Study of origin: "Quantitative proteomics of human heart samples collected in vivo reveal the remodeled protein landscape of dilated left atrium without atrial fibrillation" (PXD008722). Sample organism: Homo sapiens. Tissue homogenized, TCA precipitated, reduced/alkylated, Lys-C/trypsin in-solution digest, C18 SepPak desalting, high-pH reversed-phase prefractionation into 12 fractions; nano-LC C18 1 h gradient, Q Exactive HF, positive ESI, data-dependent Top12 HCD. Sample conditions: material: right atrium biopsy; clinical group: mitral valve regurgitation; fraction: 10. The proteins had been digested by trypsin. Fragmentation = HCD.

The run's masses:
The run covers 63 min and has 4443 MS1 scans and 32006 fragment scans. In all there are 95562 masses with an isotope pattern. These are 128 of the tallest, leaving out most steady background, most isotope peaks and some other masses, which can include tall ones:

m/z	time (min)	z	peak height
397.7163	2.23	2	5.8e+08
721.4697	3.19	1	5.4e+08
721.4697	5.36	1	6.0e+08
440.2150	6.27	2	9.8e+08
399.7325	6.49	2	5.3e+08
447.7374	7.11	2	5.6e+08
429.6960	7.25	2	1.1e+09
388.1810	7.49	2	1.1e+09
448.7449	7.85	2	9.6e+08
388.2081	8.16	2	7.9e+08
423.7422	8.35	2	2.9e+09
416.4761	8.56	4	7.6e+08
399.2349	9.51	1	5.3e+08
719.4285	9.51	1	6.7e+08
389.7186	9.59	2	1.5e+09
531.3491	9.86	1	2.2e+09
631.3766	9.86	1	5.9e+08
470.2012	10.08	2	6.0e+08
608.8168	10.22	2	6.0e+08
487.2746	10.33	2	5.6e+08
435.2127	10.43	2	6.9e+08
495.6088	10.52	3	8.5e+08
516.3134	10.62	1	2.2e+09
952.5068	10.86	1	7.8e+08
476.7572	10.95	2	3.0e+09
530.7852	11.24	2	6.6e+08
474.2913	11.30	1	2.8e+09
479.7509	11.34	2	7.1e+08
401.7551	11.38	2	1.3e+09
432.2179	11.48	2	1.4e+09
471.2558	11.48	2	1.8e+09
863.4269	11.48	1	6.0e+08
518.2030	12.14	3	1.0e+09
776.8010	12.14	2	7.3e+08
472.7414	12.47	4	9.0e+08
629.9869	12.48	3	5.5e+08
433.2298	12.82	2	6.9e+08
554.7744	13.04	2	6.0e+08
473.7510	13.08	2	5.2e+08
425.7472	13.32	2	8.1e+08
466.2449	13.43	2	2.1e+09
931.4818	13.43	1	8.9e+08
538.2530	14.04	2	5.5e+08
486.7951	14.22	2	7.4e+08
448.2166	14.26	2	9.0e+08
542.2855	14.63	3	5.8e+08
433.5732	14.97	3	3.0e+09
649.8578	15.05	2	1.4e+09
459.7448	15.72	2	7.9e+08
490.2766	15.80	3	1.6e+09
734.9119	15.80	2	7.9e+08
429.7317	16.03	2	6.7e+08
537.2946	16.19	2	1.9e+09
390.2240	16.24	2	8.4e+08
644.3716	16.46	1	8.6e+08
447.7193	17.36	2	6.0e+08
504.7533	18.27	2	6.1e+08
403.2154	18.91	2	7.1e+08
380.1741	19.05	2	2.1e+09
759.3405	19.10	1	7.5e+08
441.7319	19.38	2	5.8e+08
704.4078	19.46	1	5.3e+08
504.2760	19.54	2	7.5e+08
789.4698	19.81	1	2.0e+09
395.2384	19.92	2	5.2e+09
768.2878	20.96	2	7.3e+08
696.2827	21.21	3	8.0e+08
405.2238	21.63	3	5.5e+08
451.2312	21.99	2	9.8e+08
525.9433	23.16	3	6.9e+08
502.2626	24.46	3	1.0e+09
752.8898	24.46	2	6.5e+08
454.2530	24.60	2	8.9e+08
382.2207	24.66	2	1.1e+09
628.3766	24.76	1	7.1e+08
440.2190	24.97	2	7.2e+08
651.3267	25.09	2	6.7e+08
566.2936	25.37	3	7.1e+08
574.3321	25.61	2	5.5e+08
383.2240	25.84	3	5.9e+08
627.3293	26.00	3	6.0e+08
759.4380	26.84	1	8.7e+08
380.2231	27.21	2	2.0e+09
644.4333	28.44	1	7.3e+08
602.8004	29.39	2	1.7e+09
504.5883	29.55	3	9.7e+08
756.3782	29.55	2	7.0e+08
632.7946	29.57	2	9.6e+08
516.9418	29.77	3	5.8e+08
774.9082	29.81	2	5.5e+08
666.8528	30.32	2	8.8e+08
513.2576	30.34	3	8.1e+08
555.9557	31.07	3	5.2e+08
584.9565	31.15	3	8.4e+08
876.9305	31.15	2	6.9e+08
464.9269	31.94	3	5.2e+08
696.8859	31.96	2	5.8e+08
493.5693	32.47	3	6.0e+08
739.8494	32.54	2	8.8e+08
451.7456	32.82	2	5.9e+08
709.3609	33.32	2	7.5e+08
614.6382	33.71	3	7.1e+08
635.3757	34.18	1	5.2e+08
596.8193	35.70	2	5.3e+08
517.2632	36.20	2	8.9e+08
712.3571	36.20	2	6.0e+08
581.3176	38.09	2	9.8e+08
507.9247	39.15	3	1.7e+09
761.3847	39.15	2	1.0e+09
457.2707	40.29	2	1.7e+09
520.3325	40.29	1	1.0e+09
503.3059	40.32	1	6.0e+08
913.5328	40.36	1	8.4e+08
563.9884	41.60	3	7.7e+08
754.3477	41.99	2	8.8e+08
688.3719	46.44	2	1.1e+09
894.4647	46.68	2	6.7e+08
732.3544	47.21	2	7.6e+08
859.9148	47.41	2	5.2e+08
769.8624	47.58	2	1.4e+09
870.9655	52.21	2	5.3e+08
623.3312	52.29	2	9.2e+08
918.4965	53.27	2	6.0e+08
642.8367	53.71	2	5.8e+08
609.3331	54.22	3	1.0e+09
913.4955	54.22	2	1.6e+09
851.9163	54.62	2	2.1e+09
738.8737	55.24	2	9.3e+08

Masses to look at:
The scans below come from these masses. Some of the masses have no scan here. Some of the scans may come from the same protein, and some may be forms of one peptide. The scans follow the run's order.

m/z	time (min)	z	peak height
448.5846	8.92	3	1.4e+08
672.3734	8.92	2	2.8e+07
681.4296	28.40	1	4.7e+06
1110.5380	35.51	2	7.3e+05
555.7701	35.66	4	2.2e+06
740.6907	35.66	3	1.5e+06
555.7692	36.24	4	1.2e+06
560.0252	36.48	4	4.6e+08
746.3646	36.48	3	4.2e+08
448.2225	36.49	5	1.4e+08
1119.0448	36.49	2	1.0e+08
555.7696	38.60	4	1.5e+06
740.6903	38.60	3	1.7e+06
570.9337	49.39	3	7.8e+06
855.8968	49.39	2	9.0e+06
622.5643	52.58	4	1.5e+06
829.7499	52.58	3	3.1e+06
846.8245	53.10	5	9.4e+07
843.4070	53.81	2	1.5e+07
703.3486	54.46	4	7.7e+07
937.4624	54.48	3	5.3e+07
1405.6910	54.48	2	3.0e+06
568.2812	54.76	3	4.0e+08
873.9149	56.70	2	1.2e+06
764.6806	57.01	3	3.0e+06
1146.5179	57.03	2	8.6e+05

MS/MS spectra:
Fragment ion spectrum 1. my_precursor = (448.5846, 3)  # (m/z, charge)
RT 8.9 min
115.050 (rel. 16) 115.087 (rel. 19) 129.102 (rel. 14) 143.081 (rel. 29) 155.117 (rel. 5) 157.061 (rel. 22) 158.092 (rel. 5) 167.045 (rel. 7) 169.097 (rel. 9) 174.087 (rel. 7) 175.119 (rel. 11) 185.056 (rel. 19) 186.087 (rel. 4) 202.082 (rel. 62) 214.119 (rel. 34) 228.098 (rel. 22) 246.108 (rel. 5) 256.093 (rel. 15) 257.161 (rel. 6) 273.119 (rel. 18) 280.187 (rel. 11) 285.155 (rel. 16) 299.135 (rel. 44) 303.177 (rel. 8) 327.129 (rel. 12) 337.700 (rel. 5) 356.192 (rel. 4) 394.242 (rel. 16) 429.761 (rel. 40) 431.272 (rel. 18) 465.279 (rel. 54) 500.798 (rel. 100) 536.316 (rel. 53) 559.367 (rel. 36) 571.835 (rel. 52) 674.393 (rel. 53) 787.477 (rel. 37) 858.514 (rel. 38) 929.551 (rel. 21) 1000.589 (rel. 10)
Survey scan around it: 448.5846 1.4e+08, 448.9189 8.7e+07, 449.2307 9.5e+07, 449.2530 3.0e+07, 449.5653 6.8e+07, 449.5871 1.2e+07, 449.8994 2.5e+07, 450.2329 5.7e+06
Peak assignments:
y(1) +R: 175.12
y(2) +Q: 303.18
y(3) +K: 431.27
y(4) +K: 559.37
y(4)²⁺: 280.19
y(5) +D: 674.39
y(5)²⁺: 337.70
y(6) +L: 787.48
y(6)²⁺: 394.24
y(7) +A: 858.51
y(7)²⁺: 429.76
y(8) +A: 929.55
y(8)²⁺: 465.28
y(9) +A: 1000.59
y(9)²⁺: 500.80
y(10)²⁺ +A: 536.32
y(11)²⁺ +A: 571.84
b(2) +SN: 202.08
b(3) +A: 273.12
y(1)-NH3: 158.09
b(2)-NH3: 185.06
b(3)-NH3: 256.09
b(4)-NH3: 327.13
a(2): 174.09
int. AA-CO: 115.09
int. AA: 143.08
int. NA: 186.09
int. AAA: 214.12
int. KQ: 257.16
int. AAAA: 285.16
Plausible peptides:
1. SNAAAAALDKKQR (prob. 99%)

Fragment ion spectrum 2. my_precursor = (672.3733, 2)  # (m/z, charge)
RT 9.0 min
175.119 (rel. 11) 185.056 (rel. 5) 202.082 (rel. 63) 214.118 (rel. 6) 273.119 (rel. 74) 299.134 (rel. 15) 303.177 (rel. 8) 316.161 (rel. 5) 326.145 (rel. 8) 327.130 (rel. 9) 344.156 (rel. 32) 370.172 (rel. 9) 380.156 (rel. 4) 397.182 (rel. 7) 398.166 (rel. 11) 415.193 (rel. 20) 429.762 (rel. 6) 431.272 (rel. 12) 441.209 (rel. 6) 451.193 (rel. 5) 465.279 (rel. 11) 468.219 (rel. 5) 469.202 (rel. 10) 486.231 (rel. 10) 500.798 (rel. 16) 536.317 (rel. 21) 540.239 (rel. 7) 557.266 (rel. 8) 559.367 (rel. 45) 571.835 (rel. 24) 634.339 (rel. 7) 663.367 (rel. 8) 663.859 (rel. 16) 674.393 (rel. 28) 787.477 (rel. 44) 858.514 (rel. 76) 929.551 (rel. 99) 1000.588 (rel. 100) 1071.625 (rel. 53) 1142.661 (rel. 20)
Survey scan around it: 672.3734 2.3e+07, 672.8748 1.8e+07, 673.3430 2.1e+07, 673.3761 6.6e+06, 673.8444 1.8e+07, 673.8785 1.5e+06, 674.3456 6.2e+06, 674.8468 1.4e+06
Same neutral mass as scan 1, at another charge and at about the same time. Shared peaks include scan 1's y(7), y(7)²⁺, y(8), y(8)²⁺, y(9), y(9)²⁺, y(10)²⁺ and y(11)²⁺.
Peak assignments:
y(1) +R: 175.12
y(2) +Q: 303.18
y(3) +K: 431.27
y(4) +K: 559.37
y(5) +D: 674.39
y(6) +L: 787.48
y(7) +A: 858.51
y(7)²⁺: 429.76
y(8) +A: 929.55
y(8)²⁺: 465.28
y(9) +A: 1000.59
y(9)²⁺: 500.80
y(10) +A: 1071.63
y(10)²⁺: 536.32
y(11) +A: 1142.66
y(11)²⁺: 571.84
b(2) +SN: 202.08
b(3) +A: 273.12
b(4) +A: 344.16
b(5) +A: 415.19
b(6) +A: 486.23
b(7) +A: 557.27
b(2)-NH3: 185.06
b(4)-H2O: 326.15
b(4)-NH3: 327.13
b(5)-H2O: 397.18
b(5)-NH3: 398.17
b(6)-H2O: 468.22
b(6)-NH3: 469.20
b(7)-NH3: 540.24
a(4): 316.16
parent-H2O²⁺: 663.37
parent-NH3²⁺: 663.86
int. AAA: 214.12
Plausible peptides:
1. SNAAAAALDKKQR (prob. 99%)

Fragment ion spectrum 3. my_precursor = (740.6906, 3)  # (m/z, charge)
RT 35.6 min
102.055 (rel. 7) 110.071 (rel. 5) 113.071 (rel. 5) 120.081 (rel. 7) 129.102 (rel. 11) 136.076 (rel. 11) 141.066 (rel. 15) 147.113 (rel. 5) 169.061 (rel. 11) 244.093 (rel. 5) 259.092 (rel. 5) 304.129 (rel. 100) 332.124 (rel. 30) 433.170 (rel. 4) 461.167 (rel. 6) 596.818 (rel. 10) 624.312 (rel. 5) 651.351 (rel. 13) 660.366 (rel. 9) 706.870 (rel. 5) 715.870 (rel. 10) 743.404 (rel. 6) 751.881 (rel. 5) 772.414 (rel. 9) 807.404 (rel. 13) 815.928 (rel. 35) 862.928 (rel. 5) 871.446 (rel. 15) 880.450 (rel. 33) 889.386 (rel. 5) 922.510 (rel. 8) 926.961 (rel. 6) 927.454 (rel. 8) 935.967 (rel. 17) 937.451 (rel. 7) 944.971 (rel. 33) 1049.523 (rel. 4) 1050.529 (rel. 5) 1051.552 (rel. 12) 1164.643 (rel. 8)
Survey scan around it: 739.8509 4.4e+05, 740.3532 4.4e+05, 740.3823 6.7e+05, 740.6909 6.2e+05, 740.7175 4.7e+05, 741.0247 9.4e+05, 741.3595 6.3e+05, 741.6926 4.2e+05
Peak assignments:
y(1) +K: 147.11
y(7): 922.51
y(8) +E: 1051.55
y(9) +L: 1164.64
y(10)²⁺ +H: 651.35
y(11)²⁺ +E: 715.87
y(12)²⁺ +L: 772.41
y(13)²⁺ +S: 815.93
y(14)²⁺ +E: 880.45
y(15)²⁺ +E: 944.97
b(2) +N[Ammonia-loss]A: 169.06
b(3) +Y: 332.12
b(4) +E: 461.17
y(1)-H2O: 129.10
y(11)-H2O²⁺: 706.87
y(14)-H2O²⁺: 871.45
y(15)-H2O²⁺: 935.97
a(2): 141.07
a(3): 304.13
a(4): 433.17
int. EN: 244.09
int. EE: 259.09
imm. E: 102.06
imm. H: 110.07
imm. F: 120.08
imm. Y: 136.08
Plausible peptides:
1. N[Ammonia-loss]AYEESLEHLETFKRENK (prob. 75%)

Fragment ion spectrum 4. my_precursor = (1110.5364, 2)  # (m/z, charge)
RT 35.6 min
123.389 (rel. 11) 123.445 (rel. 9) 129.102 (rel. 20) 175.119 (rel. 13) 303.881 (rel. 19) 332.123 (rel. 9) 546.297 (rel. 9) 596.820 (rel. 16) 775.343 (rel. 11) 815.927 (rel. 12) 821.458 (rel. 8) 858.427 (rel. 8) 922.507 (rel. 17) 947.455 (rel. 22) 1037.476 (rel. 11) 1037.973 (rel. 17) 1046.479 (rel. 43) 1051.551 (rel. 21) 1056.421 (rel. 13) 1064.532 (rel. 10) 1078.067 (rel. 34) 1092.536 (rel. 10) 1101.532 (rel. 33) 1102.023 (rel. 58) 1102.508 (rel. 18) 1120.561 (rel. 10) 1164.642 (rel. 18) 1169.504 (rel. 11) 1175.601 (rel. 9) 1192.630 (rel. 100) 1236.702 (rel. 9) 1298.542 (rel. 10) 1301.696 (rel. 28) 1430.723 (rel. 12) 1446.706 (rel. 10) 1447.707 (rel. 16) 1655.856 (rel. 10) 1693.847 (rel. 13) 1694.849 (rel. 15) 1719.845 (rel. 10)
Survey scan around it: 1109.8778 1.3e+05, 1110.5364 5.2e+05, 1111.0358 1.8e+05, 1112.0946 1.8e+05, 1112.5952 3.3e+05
Peak assignments:
y(4): 546.30
y(6) +FK: 821.46
y(7) +T: 922.51
y(8) +E: 1051.55
y(9) +L: 1164.64
y(10) +H: 1301.70
y(11) +E: 1430.72
y(13)²⁺ +SL: 815.93
b(3) +N[Ammonia-loss]AY: 332.12
b(9): 1056.42
b(10) +L: 1169.50
b(11) +E: 1298.54
b(17)²⁺: 1037.48
y(1)-H2O: 129.10
parent-H2O²⁺: 1101.53
parent-NH3²⁺: 1102.02
b(17)²⁺+i: 1037.97
Plausible peptides:
1. N[Ammonia-loss]AYEESLEHLETFKRENK (prob. 70%)

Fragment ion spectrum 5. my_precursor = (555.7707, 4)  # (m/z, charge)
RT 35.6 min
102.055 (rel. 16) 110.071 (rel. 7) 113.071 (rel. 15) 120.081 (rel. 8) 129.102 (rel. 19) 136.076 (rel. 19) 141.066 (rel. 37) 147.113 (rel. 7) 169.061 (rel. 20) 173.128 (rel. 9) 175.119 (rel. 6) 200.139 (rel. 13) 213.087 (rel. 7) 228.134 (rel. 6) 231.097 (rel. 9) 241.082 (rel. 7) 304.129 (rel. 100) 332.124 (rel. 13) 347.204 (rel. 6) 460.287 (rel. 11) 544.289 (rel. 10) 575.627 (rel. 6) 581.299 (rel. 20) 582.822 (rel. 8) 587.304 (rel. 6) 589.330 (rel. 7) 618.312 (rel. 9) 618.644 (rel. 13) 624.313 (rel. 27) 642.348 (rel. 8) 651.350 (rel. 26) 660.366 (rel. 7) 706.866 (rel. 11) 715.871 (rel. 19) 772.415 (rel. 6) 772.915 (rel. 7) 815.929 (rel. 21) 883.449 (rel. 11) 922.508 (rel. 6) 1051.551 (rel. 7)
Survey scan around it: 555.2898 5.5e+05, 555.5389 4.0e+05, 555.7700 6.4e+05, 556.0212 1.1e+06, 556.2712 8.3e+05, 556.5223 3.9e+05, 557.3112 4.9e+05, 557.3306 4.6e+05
Peak assignments:
y(1) +K: 147.11
y(7): 922.51
y(8) +E: 1051.55
y(9)²⁺ +L: 582.82
y(10)²⁺ +H: 651.35
y(11)²⁺ +E: 715.87
y(12)²⁺ +L: 772.42
y(13)²⁺ +S: 815.93
y(13)³⁺: 544.29
y(14)³⁺ +E: 587.30
b(2) +N[Ammonia-loss]A: 169.06
b(3) +Y: 332.12
y(1)-H2O: 129.10
y(10)-H2O²⁺: 642.35
y(11)-H2O²⁺: 706.87
a(2): 141.07
a(3): 304.13
int. ET-H2O: 213.09
int. ET: 231.10
imm. E: 102.06
imm. H: 110.07
imm. F: 120.08
imm. Y: 136.08
y(12)²⁺+i: 772.92
Plausible peptides:
1. N[Ammonia-loss]AYEESLEHLETFKRENK (prob. 70%)

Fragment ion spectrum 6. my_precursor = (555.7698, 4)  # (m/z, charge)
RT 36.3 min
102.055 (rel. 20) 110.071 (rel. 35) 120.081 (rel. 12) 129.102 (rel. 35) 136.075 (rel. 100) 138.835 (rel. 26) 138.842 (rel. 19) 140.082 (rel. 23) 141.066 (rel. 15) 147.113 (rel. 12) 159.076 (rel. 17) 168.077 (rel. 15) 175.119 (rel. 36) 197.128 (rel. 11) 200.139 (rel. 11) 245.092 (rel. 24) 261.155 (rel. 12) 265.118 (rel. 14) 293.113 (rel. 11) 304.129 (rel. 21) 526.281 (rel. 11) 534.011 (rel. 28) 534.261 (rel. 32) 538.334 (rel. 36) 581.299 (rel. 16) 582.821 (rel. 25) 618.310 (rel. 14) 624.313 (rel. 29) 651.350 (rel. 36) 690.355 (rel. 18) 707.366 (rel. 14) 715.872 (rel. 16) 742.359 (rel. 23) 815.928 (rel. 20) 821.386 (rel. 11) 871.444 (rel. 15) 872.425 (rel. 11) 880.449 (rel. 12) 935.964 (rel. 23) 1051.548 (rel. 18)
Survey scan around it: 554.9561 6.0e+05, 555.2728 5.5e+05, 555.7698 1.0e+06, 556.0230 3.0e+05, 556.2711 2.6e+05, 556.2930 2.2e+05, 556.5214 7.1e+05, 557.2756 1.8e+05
Peak assignments:
y(1) +K: 147.11
y(2) +N: 261.16
y(8): 1051.55
y(8)²⁺: 526.28
y(9)²⁺ +L: 582.82
y(10)²⁺ +H: 651.35
y(11)²⁺ +E: 715.87
y(13)²⁺ +SL: 815.93
y(14)²⁺ +E: 880.45
y(1)-H2O: 129.10
y(14)-H2O²⁺: 871.44
y(15)-H2O²⁺: 935.96
a(2): 141.07
a(3): 304.13
int. YE-CO: 265.12
int. YE: 293.11
imm. E: 102.06
imm. H: 110.07
imm. F: 120.08
imm. Y: 136.08
Plausible peptides:
1. N[Ammonia-loss]AYEESLEHLETFKRENK (prob. 35%)

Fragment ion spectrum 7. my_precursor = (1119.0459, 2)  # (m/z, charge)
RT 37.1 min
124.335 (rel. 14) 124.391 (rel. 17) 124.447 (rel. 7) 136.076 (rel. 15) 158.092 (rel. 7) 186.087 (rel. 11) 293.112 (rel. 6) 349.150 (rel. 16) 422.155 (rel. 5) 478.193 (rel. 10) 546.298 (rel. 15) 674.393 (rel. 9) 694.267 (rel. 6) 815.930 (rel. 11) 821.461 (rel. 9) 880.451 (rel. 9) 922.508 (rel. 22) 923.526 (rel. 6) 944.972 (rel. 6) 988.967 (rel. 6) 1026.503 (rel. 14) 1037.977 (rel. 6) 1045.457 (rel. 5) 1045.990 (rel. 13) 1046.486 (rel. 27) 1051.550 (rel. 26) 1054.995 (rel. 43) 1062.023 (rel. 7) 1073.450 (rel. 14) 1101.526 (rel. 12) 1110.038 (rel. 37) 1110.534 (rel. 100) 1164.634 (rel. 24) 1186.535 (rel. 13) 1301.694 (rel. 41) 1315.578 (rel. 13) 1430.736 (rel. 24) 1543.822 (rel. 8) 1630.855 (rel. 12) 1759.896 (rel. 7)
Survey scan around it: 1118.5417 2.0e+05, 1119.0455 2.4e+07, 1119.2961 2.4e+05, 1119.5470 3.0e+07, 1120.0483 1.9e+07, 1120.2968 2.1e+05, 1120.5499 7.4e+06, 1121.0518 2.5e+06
Peak assignments:
y(4): 546.30
y(5) +K: 674.39
y(6) +F: 821.46
y(7) +T: 922.51
y(8) +E: 1051.55
y(9) +L: 1164.63
y(10) +H: 1301.69
y(11) +E: 1430.74
y(12) +L: 1543.82
y(13) +S: 1630.86
y(13)²⁺: 815.93
y(14) +E: 1759.90
y(14)²⁺: 880.45
y(15)²⁺ +E: 944.97
y(16)²⁺ +Y: 1026.50
y(17)²⁺ +A: 1062.02
b(2) +NA: 186.09
b(3) +Y: 349.15
b(4) +E: 478.19
b(6) +ES: 694.27
b(9) +LEH: 1073.45
b(10) +L: 1186.54
b(11) +E: 1315.58
b(16)²⁺: 988.97
b(17)²⁺ +N: 1045.99
a(2): 158.09
a(9): 1045.46
parent-H2O²⁺: 1110.04
parent-NH3²⁺: 1110.53
int. YE: 293.11
int. YEE: 422.16
imm. Y: 136.08
b(17)²⁺+i: 1046.49
Plausible peptides:
1. NAYEESLEHLETFKRENK (prob. 99%)

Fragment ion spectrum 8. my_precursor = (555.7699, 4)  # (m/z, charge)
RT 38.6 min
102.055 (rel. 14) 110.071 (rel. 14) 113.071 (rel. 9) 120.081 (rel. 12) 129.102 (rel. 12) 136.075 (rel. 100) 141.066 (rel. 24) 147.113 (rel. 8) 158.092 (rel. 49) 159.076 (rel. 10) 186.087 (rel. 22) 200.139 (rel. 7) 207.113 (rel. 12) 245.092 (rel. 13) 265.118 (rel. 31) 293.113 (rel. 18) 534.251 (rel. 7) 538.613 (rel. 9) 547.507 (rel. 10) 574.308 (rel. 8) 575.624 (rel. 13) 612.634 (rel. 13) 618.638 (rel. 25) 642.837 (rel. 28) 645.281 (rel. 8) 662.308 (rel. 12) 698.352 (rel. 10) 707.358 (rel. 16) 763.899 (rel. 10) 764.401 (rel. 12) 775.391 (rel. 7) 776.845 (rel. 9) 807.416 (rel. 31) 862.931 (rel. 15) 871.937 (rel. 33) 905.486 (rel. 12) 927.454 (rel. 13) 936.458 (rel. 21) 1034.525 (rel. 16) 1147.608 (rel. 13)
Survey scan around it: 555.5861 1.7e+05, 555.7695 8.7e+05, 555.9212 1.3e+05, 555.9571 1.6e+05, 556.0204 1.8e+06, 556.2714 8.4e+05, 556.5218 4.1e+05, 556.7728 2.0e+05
Against scan 7, this peptide measures about 17.03 Da lighter. Recurring here: that scan's b(2). Shifted by that mass, divided by the ion's charge: that scan's y(7) to 905.49, y(8) to 1034.53, y(9) to 1147.61, y(13)²⁺ to 807.42, y(14)²⁺ to 871.94.
Peak assignments:
y(1) +K: 147.11
y(7): 905.49
y(8) +E: 1034.53
y(9) +L: 1147.61
y(9)²⁺: 574.31
y(10)²⁺ +H: 642.84
y(11)²⁺ +E: 707.36
y(12)²⁺ +L: 763.90
y(13)²⁺ +S: 807.42
y(13)³⁺: 538.61
y(14)²⁺ +E: 871.94
y(15)²⁺ +E: 936.46
b(2) +NA: 186.09
y(1)-H2O: 129.10
y(11)-H2O²⁺: 698.35
y(14)-H2O²⁺: 862.93
y(15)-H2O²⁺: 927.45
a(2): 158.09
int. YE-CO: 265.12
int. YE: 293.11
imm. E: 102.06
imm. H: 110.07
imm. F: 120.08
imm. Y: 136.08
y(12)²⁺+i: 764.40
Plausible peptides:
1. NAYEESLEHLETFKREN[Ammonia-loss]K (prob. 65%)

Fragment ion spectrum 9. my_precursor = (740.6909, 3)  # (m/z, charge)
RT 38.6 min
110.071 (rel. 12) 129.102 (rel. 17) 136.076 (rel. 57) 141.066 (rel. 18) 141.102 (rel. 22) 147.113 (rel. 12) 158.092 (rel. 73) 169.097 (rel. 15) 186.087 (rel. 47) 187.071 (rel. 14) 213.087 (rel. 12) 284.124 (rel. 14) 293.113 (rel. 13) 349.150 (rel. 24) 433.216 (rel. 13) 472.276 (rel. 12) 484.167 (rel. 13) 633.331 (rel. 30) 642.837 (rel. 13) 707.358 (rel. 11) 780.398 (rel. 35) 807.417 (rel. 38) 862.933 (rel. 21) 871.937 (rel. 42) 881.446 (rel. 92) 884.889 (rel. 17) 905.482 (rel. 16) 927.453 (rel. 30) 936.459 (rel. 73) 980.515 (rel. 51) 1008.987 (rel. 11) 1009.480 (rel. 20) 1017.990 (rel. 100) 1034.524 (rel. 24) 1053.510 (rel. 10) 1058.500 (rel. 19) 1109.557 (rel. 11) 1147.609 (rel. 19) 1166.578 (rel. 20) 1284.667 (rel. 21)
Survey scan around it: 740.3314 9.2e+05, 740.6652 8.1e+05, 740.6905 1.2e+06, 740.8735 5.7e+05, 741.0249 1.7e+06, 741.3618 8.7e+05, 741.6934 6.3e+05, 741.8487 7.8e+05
Against scan 7, the neutral mass is about 17.03 Da lighter. Recurring here: that scan's b(2) and b(3). Moved by the same mass, divided by the ion's charge: that scan's y(7) to 905.48, y(8) to 1034.52, y(9) to 1147.61, y(10) to 1284.67, y(13)²⁺ to 807.42.
Peak assignments:
y(1) +K: 147.11
y(7): 905.48
y(8) +E: 1034.52
y(9) +L: 1147.61
y(10) +H: 1284.67
y(10)²⁺: 642.84
y(11)²⁺ +E: 707.36
y(13)²⁺ +SL: 807.42
y(14)²⁺ +E: 871.94
y(15)²⁺ +E: 936.46
y(16)²⁺ +Y: 1017.99
y(17)²⁺ +A: 1053.51
b(2) +NA: 186.09
b(3) +Y: 349.15
y(1)-H2O: 129.10
y(14)-H2O²⁺: 862.93
y(15)-H2O²⁺: 927.45
y(16)-H2O²⁺: 1008.99
y(16)-NH3²⁺: 1009.48
a(2): 158.09
int. YE: 293.11
imm. H: 110.07
imm. Y: 136.08
Plausible peptides:
1. NAYEESLEHLETFKREN[Ammonia-loss]K (prob. 70%)

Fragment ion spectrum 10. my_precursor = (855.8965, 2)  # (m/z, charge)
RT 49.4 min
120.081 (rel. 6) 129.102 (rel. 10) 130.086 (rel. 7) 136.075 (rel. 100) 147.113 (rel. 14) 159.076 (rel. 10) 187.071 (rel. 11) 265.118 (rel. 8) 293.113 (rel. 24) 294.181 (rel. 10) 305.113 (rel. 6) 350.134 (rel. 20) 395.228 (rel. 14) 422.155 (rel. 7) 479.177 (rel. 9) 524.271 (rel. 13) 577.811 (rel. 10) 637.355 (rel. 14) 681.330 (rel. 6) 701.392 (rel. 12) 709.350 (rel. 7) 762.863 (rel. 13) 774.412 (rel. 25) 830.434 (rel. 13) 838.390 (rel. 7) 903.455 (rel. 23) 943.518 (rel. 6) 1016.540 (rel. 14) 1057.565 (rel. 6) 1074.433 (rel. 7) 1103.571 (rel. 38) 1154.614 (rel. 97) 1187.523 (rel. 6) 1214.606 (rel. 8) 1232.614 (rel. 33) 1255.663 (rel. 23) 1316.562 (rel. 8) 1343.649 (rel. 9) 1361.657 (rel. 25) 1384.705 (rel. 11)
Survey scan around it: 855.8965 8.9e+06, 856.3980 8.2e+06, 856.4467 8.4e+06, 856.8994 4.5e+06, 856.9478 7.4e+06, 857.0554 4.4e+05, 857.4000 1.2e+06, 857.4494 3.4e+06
Peak assignments:
y(1) +K: 147.11
y(2) +F: 294.18
y(3) +T: 395.23
y(4) +E: 524.27
y(5) +L: 637.36
y(6) +H: 774.41
y(7) +E: 903.46
y(8) +L: 1016.54
y(9) +S: 1103.57
y(10) +E: 1232.61
y(11) +E: 1361.66
y(11)²⁺: 681.33
y(12)²⁺ +Y: 762.86
b(2) +N[Deamidated]A: 187.07
b(3) +Y: 350.13
b(4) +E: 479.18
b(9): 1074.43
b(10) +L: 1187.52
b(11) +E: 1316.56
y(1)-H2O: 129.10
y(1)-NH3: 130.09
y(10)-H2O: 1214.61
y(11)-H2O: 1343.65
a(2): 159.08
int. YE-CO: 265.12
int. YE: 293.11
int. YEE: 422.16
imm. F: 120.08
imm. Y: 136.08
Plausible peptides:
1. N[Deamidated]AYEESLEHLETFK (prob. 98%)

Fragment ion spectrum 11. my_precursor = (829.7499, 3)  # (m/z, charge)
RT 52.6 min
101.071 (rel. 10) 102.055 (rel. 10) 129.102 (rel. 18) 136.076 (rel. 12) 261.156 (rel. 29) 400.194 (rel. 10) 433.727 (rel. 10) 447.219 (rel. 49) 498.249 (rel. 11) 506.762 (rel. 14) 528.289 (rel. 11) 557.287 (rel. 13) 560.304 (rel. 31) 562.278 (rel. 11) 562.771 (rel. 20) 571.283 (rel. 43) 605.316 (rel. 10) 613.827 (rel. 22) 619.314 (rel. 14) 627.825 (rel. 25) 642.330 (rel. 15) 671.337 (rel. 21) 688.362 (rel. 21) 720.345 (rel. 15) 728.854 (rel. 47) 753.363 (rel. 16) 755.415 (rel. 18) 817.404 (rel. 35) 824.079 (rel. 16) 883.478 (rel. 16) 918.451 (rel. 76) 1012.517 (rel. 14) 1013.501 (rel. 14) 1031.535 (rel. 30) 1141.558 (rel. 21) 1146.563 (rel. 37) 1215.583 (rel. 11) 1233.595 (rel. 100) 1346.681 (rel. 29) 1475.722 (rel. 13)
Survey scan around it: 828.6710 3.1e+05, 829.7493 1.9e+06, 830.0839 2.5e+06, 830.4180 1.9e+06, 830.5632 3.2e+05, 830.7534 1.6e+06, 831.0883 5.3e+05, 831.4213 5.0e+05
Peak assignments:
y(3) +GGK: 261.16
y(5) +GE: 447.22
y(6) +L: 560.30
y(7) +Q: 688.36
y(8) +E: 817.40
y(9) +T: 918.45
y(10) +L: 1031.54
y(11) +D: 1146.56
y(12) +S: 1233.60
y(13) +I: 1346.68
y(14) +E: 1475.72
b(3) +REN: 400.19
b(4) +K: 528.29
b(5) +N: 642.33
b(6) +L: 755.42
b(7) +Q: 883.48
b(8) +E: 1012.52
b(8)²⁺: 506.76
b(9) +E: 1141.56
b(9)²⁺: 571.28
b(10)²⁺ +I: 627.83
b(11)²⁺ +S: 671.34
b(12)²⁺ +D: 728.85
y(1)-H2O: 129.10
y(12)-H2O: 1215.58
b(7)-NH3²⁺: 433.73
b(8)-NH3²⁺: 498.25
b(9)-H2O²⁺: 562.28
b(9)-NH3²⁺: 562.77
b(10)-NH3²⁺: 619.31
b(12)-NH3²⁺: 720.35
parent-NH3³⁺: 824.08
imm. Q: 101.07
imm. E: 102.06
Plausible peptides:
1. RENKNLQEEISDLTEQLGEGGK (prob. 99%)

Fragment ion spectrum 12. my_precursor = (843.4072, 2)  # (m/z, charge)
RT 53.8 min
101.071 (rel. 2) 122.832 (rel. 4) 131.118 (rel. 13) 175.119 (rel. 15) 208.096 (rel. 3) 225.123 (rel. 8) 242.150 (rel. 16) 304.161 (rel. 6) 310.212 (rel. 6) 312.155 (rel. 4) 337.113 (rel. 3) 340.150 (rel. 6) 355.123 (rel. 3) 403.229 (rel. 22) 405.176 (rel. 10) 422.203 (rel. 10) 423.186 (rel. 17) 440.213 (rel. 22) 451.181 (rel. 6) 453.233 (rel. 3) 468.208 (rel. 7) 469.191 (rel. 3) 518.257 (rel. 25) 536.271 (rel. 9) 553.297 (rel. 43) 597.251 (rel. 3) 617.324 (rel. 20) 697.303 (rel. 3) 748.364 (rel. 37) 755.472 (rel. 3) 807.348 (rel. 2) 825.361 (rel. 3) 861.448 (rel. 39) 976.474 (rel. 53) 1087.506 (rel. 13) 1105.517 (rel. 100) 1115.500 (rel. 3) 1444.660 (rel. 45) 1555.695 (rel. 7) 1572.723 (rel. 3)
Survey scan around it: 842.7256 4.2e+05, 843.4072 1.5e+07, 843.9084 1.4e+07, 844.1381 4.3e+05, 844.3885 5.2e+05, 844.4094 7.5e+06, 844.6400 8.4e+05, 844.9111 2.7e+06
Peak assignments:
y(1) +R: 175.12
y(2) +E: 304.16
y(3) +V: 403.23
y(4) +D: 518.26
y(5) +V: 617.32
y(6) +M: 748.36
y(7) +L: 861.45
y(8) +D: 976.47
y(9) +E: 1105.52
y(12) +N[Ammonia-loss]EI: 1444.66
y(13) +Q: 1572.72
b(2) +LQ: 242.15
b(4) +N[Ammonia-loss]E: 468.21
b(7) +IED: 825.36
y(9)-H2O: 1087.51
y(13)-NH3: 1555.70
b(2)-NH3: 225.12
b(4)-NH3: 451.18
b(7)-H2O: 807.35
a(4): 440.21
int. QN[Ammonia-loss]E-H2O: 337.11
int. N[Ammonia-loss]EI: 340.15
int. QN[Ammonia-loss]E: 355.12
int. N[Ammonia-loss]EIE: 469.19
imm. Q: 101.07
Plausible peptides:
1. LQN[Ammonia-loss]EIEDLMVDVER (prob. 75%)

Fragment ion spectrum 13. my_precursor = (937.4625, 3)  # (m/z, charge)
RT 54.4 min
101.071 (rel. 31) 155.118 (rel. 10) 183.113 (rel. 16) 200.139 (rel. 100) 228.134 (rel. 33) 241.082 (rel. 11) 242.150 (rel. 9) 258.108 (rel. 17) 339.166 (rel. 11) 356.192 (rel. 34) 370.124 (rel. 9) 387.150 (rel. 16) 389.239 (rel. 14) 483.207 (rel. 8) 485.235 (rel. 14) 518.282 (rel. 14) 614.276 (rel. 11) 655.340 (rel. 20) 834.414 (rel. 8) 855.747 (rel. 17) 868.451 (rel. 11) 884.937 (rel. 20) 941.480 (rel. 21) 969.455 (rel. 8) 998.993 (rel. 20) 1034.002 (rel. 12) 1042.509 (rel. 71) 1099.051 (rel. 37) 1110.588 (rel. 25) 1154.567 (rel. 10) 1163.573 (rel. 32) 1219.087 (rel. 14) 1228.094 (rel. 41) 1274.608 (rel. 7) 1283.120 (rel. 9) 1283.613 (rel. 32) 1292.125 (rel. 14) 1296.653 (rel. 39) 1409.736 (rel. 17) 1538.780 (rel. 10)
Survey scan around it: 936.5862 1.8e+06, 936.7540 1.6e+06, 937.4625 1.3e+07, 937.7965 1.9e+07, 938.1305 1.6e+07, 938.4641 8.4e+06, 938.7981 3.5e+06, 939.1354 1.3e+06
Peak assignments:
y(3) +LEK: 389.24
y(4) +E: 518.28
y(5) +H: 655.34
y(7) +NV: 868.45
y(10) +GGK: 1110.59
y(12) +GE: 1296.65
y(13) +L: 1409.74
y(14) +Q[Deamidated]: 1538.78
y(15)²⁺ +E: 834.41
y(16)²⁺ +T: 884.94
y(17)²⁺ +L: 941.48
y(18)²⁺ +D: 998.99
y(20)²⁺ +IS: 1099.05
y(21)²⁺ +E: 1163.57
y(22)²⁺ +E: 1228.09
y(23)²⁺ +Q: 1292.13
b(2) +NL: 228.13
b(3) +Q: 356.19
b(4) +E: 485.24
b(5) +E: 614.28
b(9): 1042.51
y(19)-NH3²⁺: 1034.00
y(21)-H2O²⁺: 1154.57
y(22)-H2O²⁺: 1219.09
y(23)-H2O²⁺: 1283.12
y(23)-NH3²⁺: 1283.61
b(3)-NH3: 339.17
a(2): 200.14
int. LQ: 242.15
int. QE: 258.11
int. QEE: 387.15
imm. Q: 101.07
Plausible peptides:
1. NLQEEISDLTEQ[Deamidated]LGEGGKNVHELEK (prob. 98%)

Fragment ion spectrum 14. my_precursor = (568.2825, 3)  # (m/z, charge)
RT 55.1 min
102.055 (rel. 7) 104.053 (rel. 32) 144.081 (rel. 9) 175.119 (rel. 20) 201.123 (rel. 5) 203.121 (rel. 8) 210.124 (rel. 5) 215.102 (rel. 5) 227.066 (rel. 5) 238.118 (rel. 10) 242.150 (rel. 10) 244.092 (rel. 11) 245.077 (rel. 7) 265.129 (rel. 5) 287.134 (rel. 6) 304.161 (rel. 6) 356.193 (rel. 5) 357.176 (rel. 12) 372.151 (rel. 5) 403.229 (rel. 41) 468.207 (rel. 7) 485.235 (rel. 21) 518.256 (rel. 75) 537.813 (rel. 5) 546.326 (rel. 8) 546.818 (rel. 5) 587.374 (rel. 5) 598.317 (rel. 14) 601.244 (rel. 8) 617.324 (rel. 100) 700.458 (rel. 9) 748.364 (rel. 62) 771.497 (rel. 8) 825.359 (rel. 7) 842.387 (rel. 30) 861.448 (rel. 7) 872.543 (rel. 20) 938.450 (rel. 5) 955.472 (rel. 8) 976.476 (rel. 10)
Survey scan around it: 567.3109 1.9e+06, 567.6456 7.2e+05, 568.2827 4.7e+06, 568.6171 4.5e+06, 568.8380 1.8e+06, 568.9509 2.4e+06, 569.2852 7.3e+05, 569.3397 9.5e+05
Peak assignments:
y(1) +R: 175.12
y(2) +E: 304.16
y(3) +V: 403.23
y(4) +D: 518.26
y(5) +V: 617.32
y(6) +M: 748.36
y(7) +L: 861.45
y(8) +D: 976.48
b(2) +LQ: 242.15
b(3) +N: 356.19
b(4) +E: 485.24
b(5) +I: 598.32
b(7) +ED: 842.39
b(8) +L: 955.47
y(2)-NH3: 287.13
b(4)-NH3: 468.21
b(7)-NH3: 825.36
b(8)-NH3: 938.45
int. VD: 215.10
int. ED-H2O: 227.07
int. NE: 244.09
int. ED: 245.08
int. NEI: 357.18
int. QNE: 372.15
imm. E: 102.06
imm. M: 104.05
Plausible peptides:
1. LQNEIEDLMVDVER (prob. 99%)

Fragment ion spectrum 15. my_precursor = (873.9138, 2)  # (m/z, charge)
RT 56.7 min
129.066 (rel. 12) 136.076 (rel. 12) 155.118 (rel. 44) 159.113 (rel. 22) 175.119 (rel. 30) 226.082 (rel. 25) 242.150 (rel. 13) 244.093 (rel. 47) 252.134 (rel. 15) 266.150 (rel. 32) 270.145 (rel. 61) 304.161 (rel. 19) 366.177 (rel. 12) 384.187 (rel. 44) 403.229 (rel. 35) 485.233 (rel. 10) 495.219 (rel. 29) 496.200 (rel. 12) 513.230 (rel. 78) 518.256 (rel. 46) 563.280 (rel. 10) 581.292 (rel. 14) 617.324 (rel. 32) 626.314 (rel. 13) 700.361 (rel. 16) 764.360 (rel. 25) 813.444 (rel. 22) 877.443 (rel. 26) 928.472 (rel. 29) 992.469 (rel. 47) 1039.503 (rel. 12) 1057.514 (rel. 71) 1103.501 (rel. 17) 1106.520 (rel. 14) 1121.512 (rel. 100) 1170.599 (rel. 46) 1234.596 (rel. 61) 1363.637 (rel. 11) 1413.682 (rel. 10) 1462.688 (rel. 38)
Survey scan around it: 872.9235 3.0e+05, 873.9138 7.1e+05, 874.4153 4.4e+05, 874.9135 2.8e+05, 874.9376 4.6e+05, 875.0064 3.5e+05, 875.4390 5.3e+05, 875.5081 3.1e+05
Compared with scan 14, the neutral mass is about 43.99 Da heavier. Shared peaks include scan 14's y(1), y(2), y(3), y(4) and y(5).
Peak assignments:
y(1) +R: 175.12
y(2) +E: 304.16
y(3) +V: 403.23
y(4) +D: 518.26
y(5) +V: 617.32
y(6) +M[Oxidation]: 764.36
y(7) +L: 877.44
y(8) +D: 992.47
y(9) +E: 1121.51
y(10) +I: 1234.60
y(11) +E: 1363.64
b(2) +[Formyl]-LQ: 270.15
b(3) +N: 384.19
b(4) +E: 513.23
b(5) +I: 626.31
y(6)-CH4SO: 700.36
y(7)-CH4SO: 813.44
y(8)-CH4SO: 928.47
y(9)-CH4SO: 1057.51
y(9)-H2O: 1103.50
y(10)-CH4SO: 1170.60
y(12)-CH4SO: 1413.68
b(2)-H2O: 252.13
b(3)-H2O: 366.18
b(4)-H2O: 495.22
b(4)-NH3: 496.20
a(2): 242.15
a(4): 485.23
int. NE-H2O: 226.08
int. NE: 244.09
Plausible peptides:
1. [Formyl]-LQNEIEDLM[Oxidation]VDVER (prob. 85%)

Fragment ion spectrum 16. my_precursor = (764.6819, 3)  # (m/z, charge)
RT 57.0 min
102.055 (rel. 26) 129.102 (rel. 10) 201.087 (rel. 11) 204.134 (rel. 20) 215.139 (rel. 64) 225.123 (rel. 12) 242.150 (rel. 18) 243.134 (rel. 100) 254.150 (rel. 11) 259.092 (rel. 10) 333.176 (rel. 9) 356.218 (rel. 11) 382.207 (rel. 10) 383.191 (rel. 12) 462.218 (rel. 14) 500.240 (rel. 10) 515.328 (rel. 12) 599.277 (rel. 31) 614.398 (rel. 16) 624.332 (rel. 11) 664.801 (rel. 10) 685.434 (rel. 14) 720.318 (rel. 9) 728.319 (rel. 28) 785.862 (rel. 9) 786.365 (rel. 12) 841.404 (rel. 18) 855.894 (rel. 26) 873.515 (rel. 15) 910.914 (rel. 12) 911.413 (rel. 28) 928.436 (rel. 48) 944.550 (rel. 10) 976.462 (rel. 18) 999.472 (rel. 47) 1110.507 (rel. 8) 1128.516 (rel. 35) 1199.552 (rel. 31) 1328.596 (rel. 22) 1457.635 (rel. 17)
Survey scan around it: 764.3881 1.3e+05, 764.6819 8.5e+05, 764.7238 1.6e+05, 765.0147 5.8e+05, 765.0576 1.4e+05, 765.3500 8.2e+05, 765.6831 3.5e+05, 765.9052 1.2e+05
Peak assignments:
y(2) +GK: 204.13
y(3) +E: 333.18
y(4) +E: 462.22
y(5) +H: 599.28
y(6) +E: 728.32
y(7) +L: 841.40
y(8) +S: 928.44
y(9) +A: 999.47
y(9)²⁺: 500.24
y(10) +E: 1128.52
y(11) +A: 1199.55
y(12) +E: 1328.60
y(12)²⁺: 664.80
y(13) +E: 1457.64
y(14)²⁺ +L: 785.86
b(2) +LE: 243.13
b(3) +L: 356.22
y(1)-H2O: 129.10
y(8)-NH3: 911.41
y(10)-H2O: 1110.51
y(13)-H2O²⁺: 720.32
y(16)-H3PO4²⁺: 855.89
y(18)-H3PO4²⁺: 976.46
b(2)-H2O: 225.12
b(6)-H3PO4: 624.33
a(2): 215.14
int. EA: 201.09
int. LQ: 242.15
int. EE: 259.09
imm. E: 102.06
y(14)²⁺+i: 786.37
Plausible peptides:
1. LELQS[Phospho]ALEEAEASLEHEEGK (prob. 98%)

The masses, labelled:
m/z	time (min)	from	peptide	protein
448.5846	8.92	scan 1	SNAAAAALDKKQR	MYH6 (or a close relative)
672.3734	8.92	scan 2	SNAAAAALDKKQR	MYH6 (or a close relative)
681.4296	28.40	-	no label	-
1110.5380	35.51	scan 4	N[Ammonia-loss]AYEESLEHLETFKRENK (uncertain)	MYH6 (or a close relative), if the peptide is right
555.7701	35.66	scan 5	N[Ammonia-loss]AYEESLEHLETFKRENK (uncertain)	MYH6 (or a close relative), if the peptide is right
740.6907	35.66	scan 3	N[Ammonia-loss]AYEESLEHLETFKRENK (uncertain)	MYH6 (or a close relative), if the peptide is right
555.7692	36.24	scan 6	N[Ammonia-loss]AYEESLEHLETFKRENK (only a guess)	MYH6 (or a close relative), if the peptide is right
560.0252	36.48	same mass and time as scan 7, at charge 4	NAYEESLEHLETFKRENK	MYH6 (or a close relative)
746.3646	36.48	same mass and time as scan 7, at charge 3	NAYEESLEHLETFKRENK	MYH6 (or a close relative)
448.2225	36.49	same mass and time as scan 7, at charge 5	NAYEESLEHLETFKRENK	MYH6 (or a close relative)
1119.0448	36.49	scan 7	NAYEESLEHLETFKRENK	MYH6 (or a close relative)
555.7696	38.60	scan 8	NAYEESLEHLETFKREN[Ammonia-loss]K (uncertain)	MYH6 (or a close relative), if the peptide is right
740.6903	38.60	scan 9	NAYEESLEHLETFKREN[Ammonia-loss]K (uncertain)	MYH6 (or a close relative), if the peptide is right
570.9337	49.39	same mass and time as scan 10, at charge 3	N[Deamidated]AYEESLEHLETFK	MYH6 (or a close relative)
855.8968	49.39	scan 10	N[Deamidated]AYEESLEHLETFK	MYH6 (or a close relative)
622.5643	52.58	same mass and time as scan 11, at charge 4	RENKNLQEEISDLTEQLGEGGK	MYH6
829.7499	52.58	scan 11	RENKNLQEEISDLTEQLGEGGK	MYH6
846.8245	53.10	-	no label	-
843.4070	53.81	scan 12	LQN[Ammonia-loss]EIEDLMVDVER (uncertain)	MYH6 (or a close relative), if the peptide is right
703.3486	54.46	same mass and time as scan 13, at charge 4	NLQEEISDLTEQ[Deamidated]LGEGGKNVHELEK	MYH6
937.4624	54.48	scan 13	NLQEEISDLTEQ[Deamidated]LGEGGKNVHELEK	MYH6
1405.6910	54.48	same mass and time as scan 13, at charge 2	NLQEEISDLTEQ[Deamidated]LGEGGKNVHELEK	MYH6
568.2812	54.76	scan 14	LQNEIEDLMVDVER	MYH6 (or a close relative)
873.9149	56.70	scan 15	[Formyl]-LQNEIEDLM[Oxidation]VDVER	MYH6 (or a close relative)
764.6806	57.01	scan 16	LELQS[Phospho]ALEEAEASLEHEEGK	MYH6
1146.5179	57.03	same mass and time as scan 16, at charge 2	LELQS[Phospho]ALEEAEASLEHEEGK	MYH6

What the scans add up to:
- Scans 1, 2, 7, 10, 11, 13, 14, 15 and 16: 7 peptides of Myosin-6 (MYH6, P13533). These scans cover residues 1423-1449, 1488-1530 and 1540-1559 of its 1939 residues. 4 of the peptides could also come from a close relative. Scans 3, 4, 5, 6, 8, 9 and 12 may belong here too.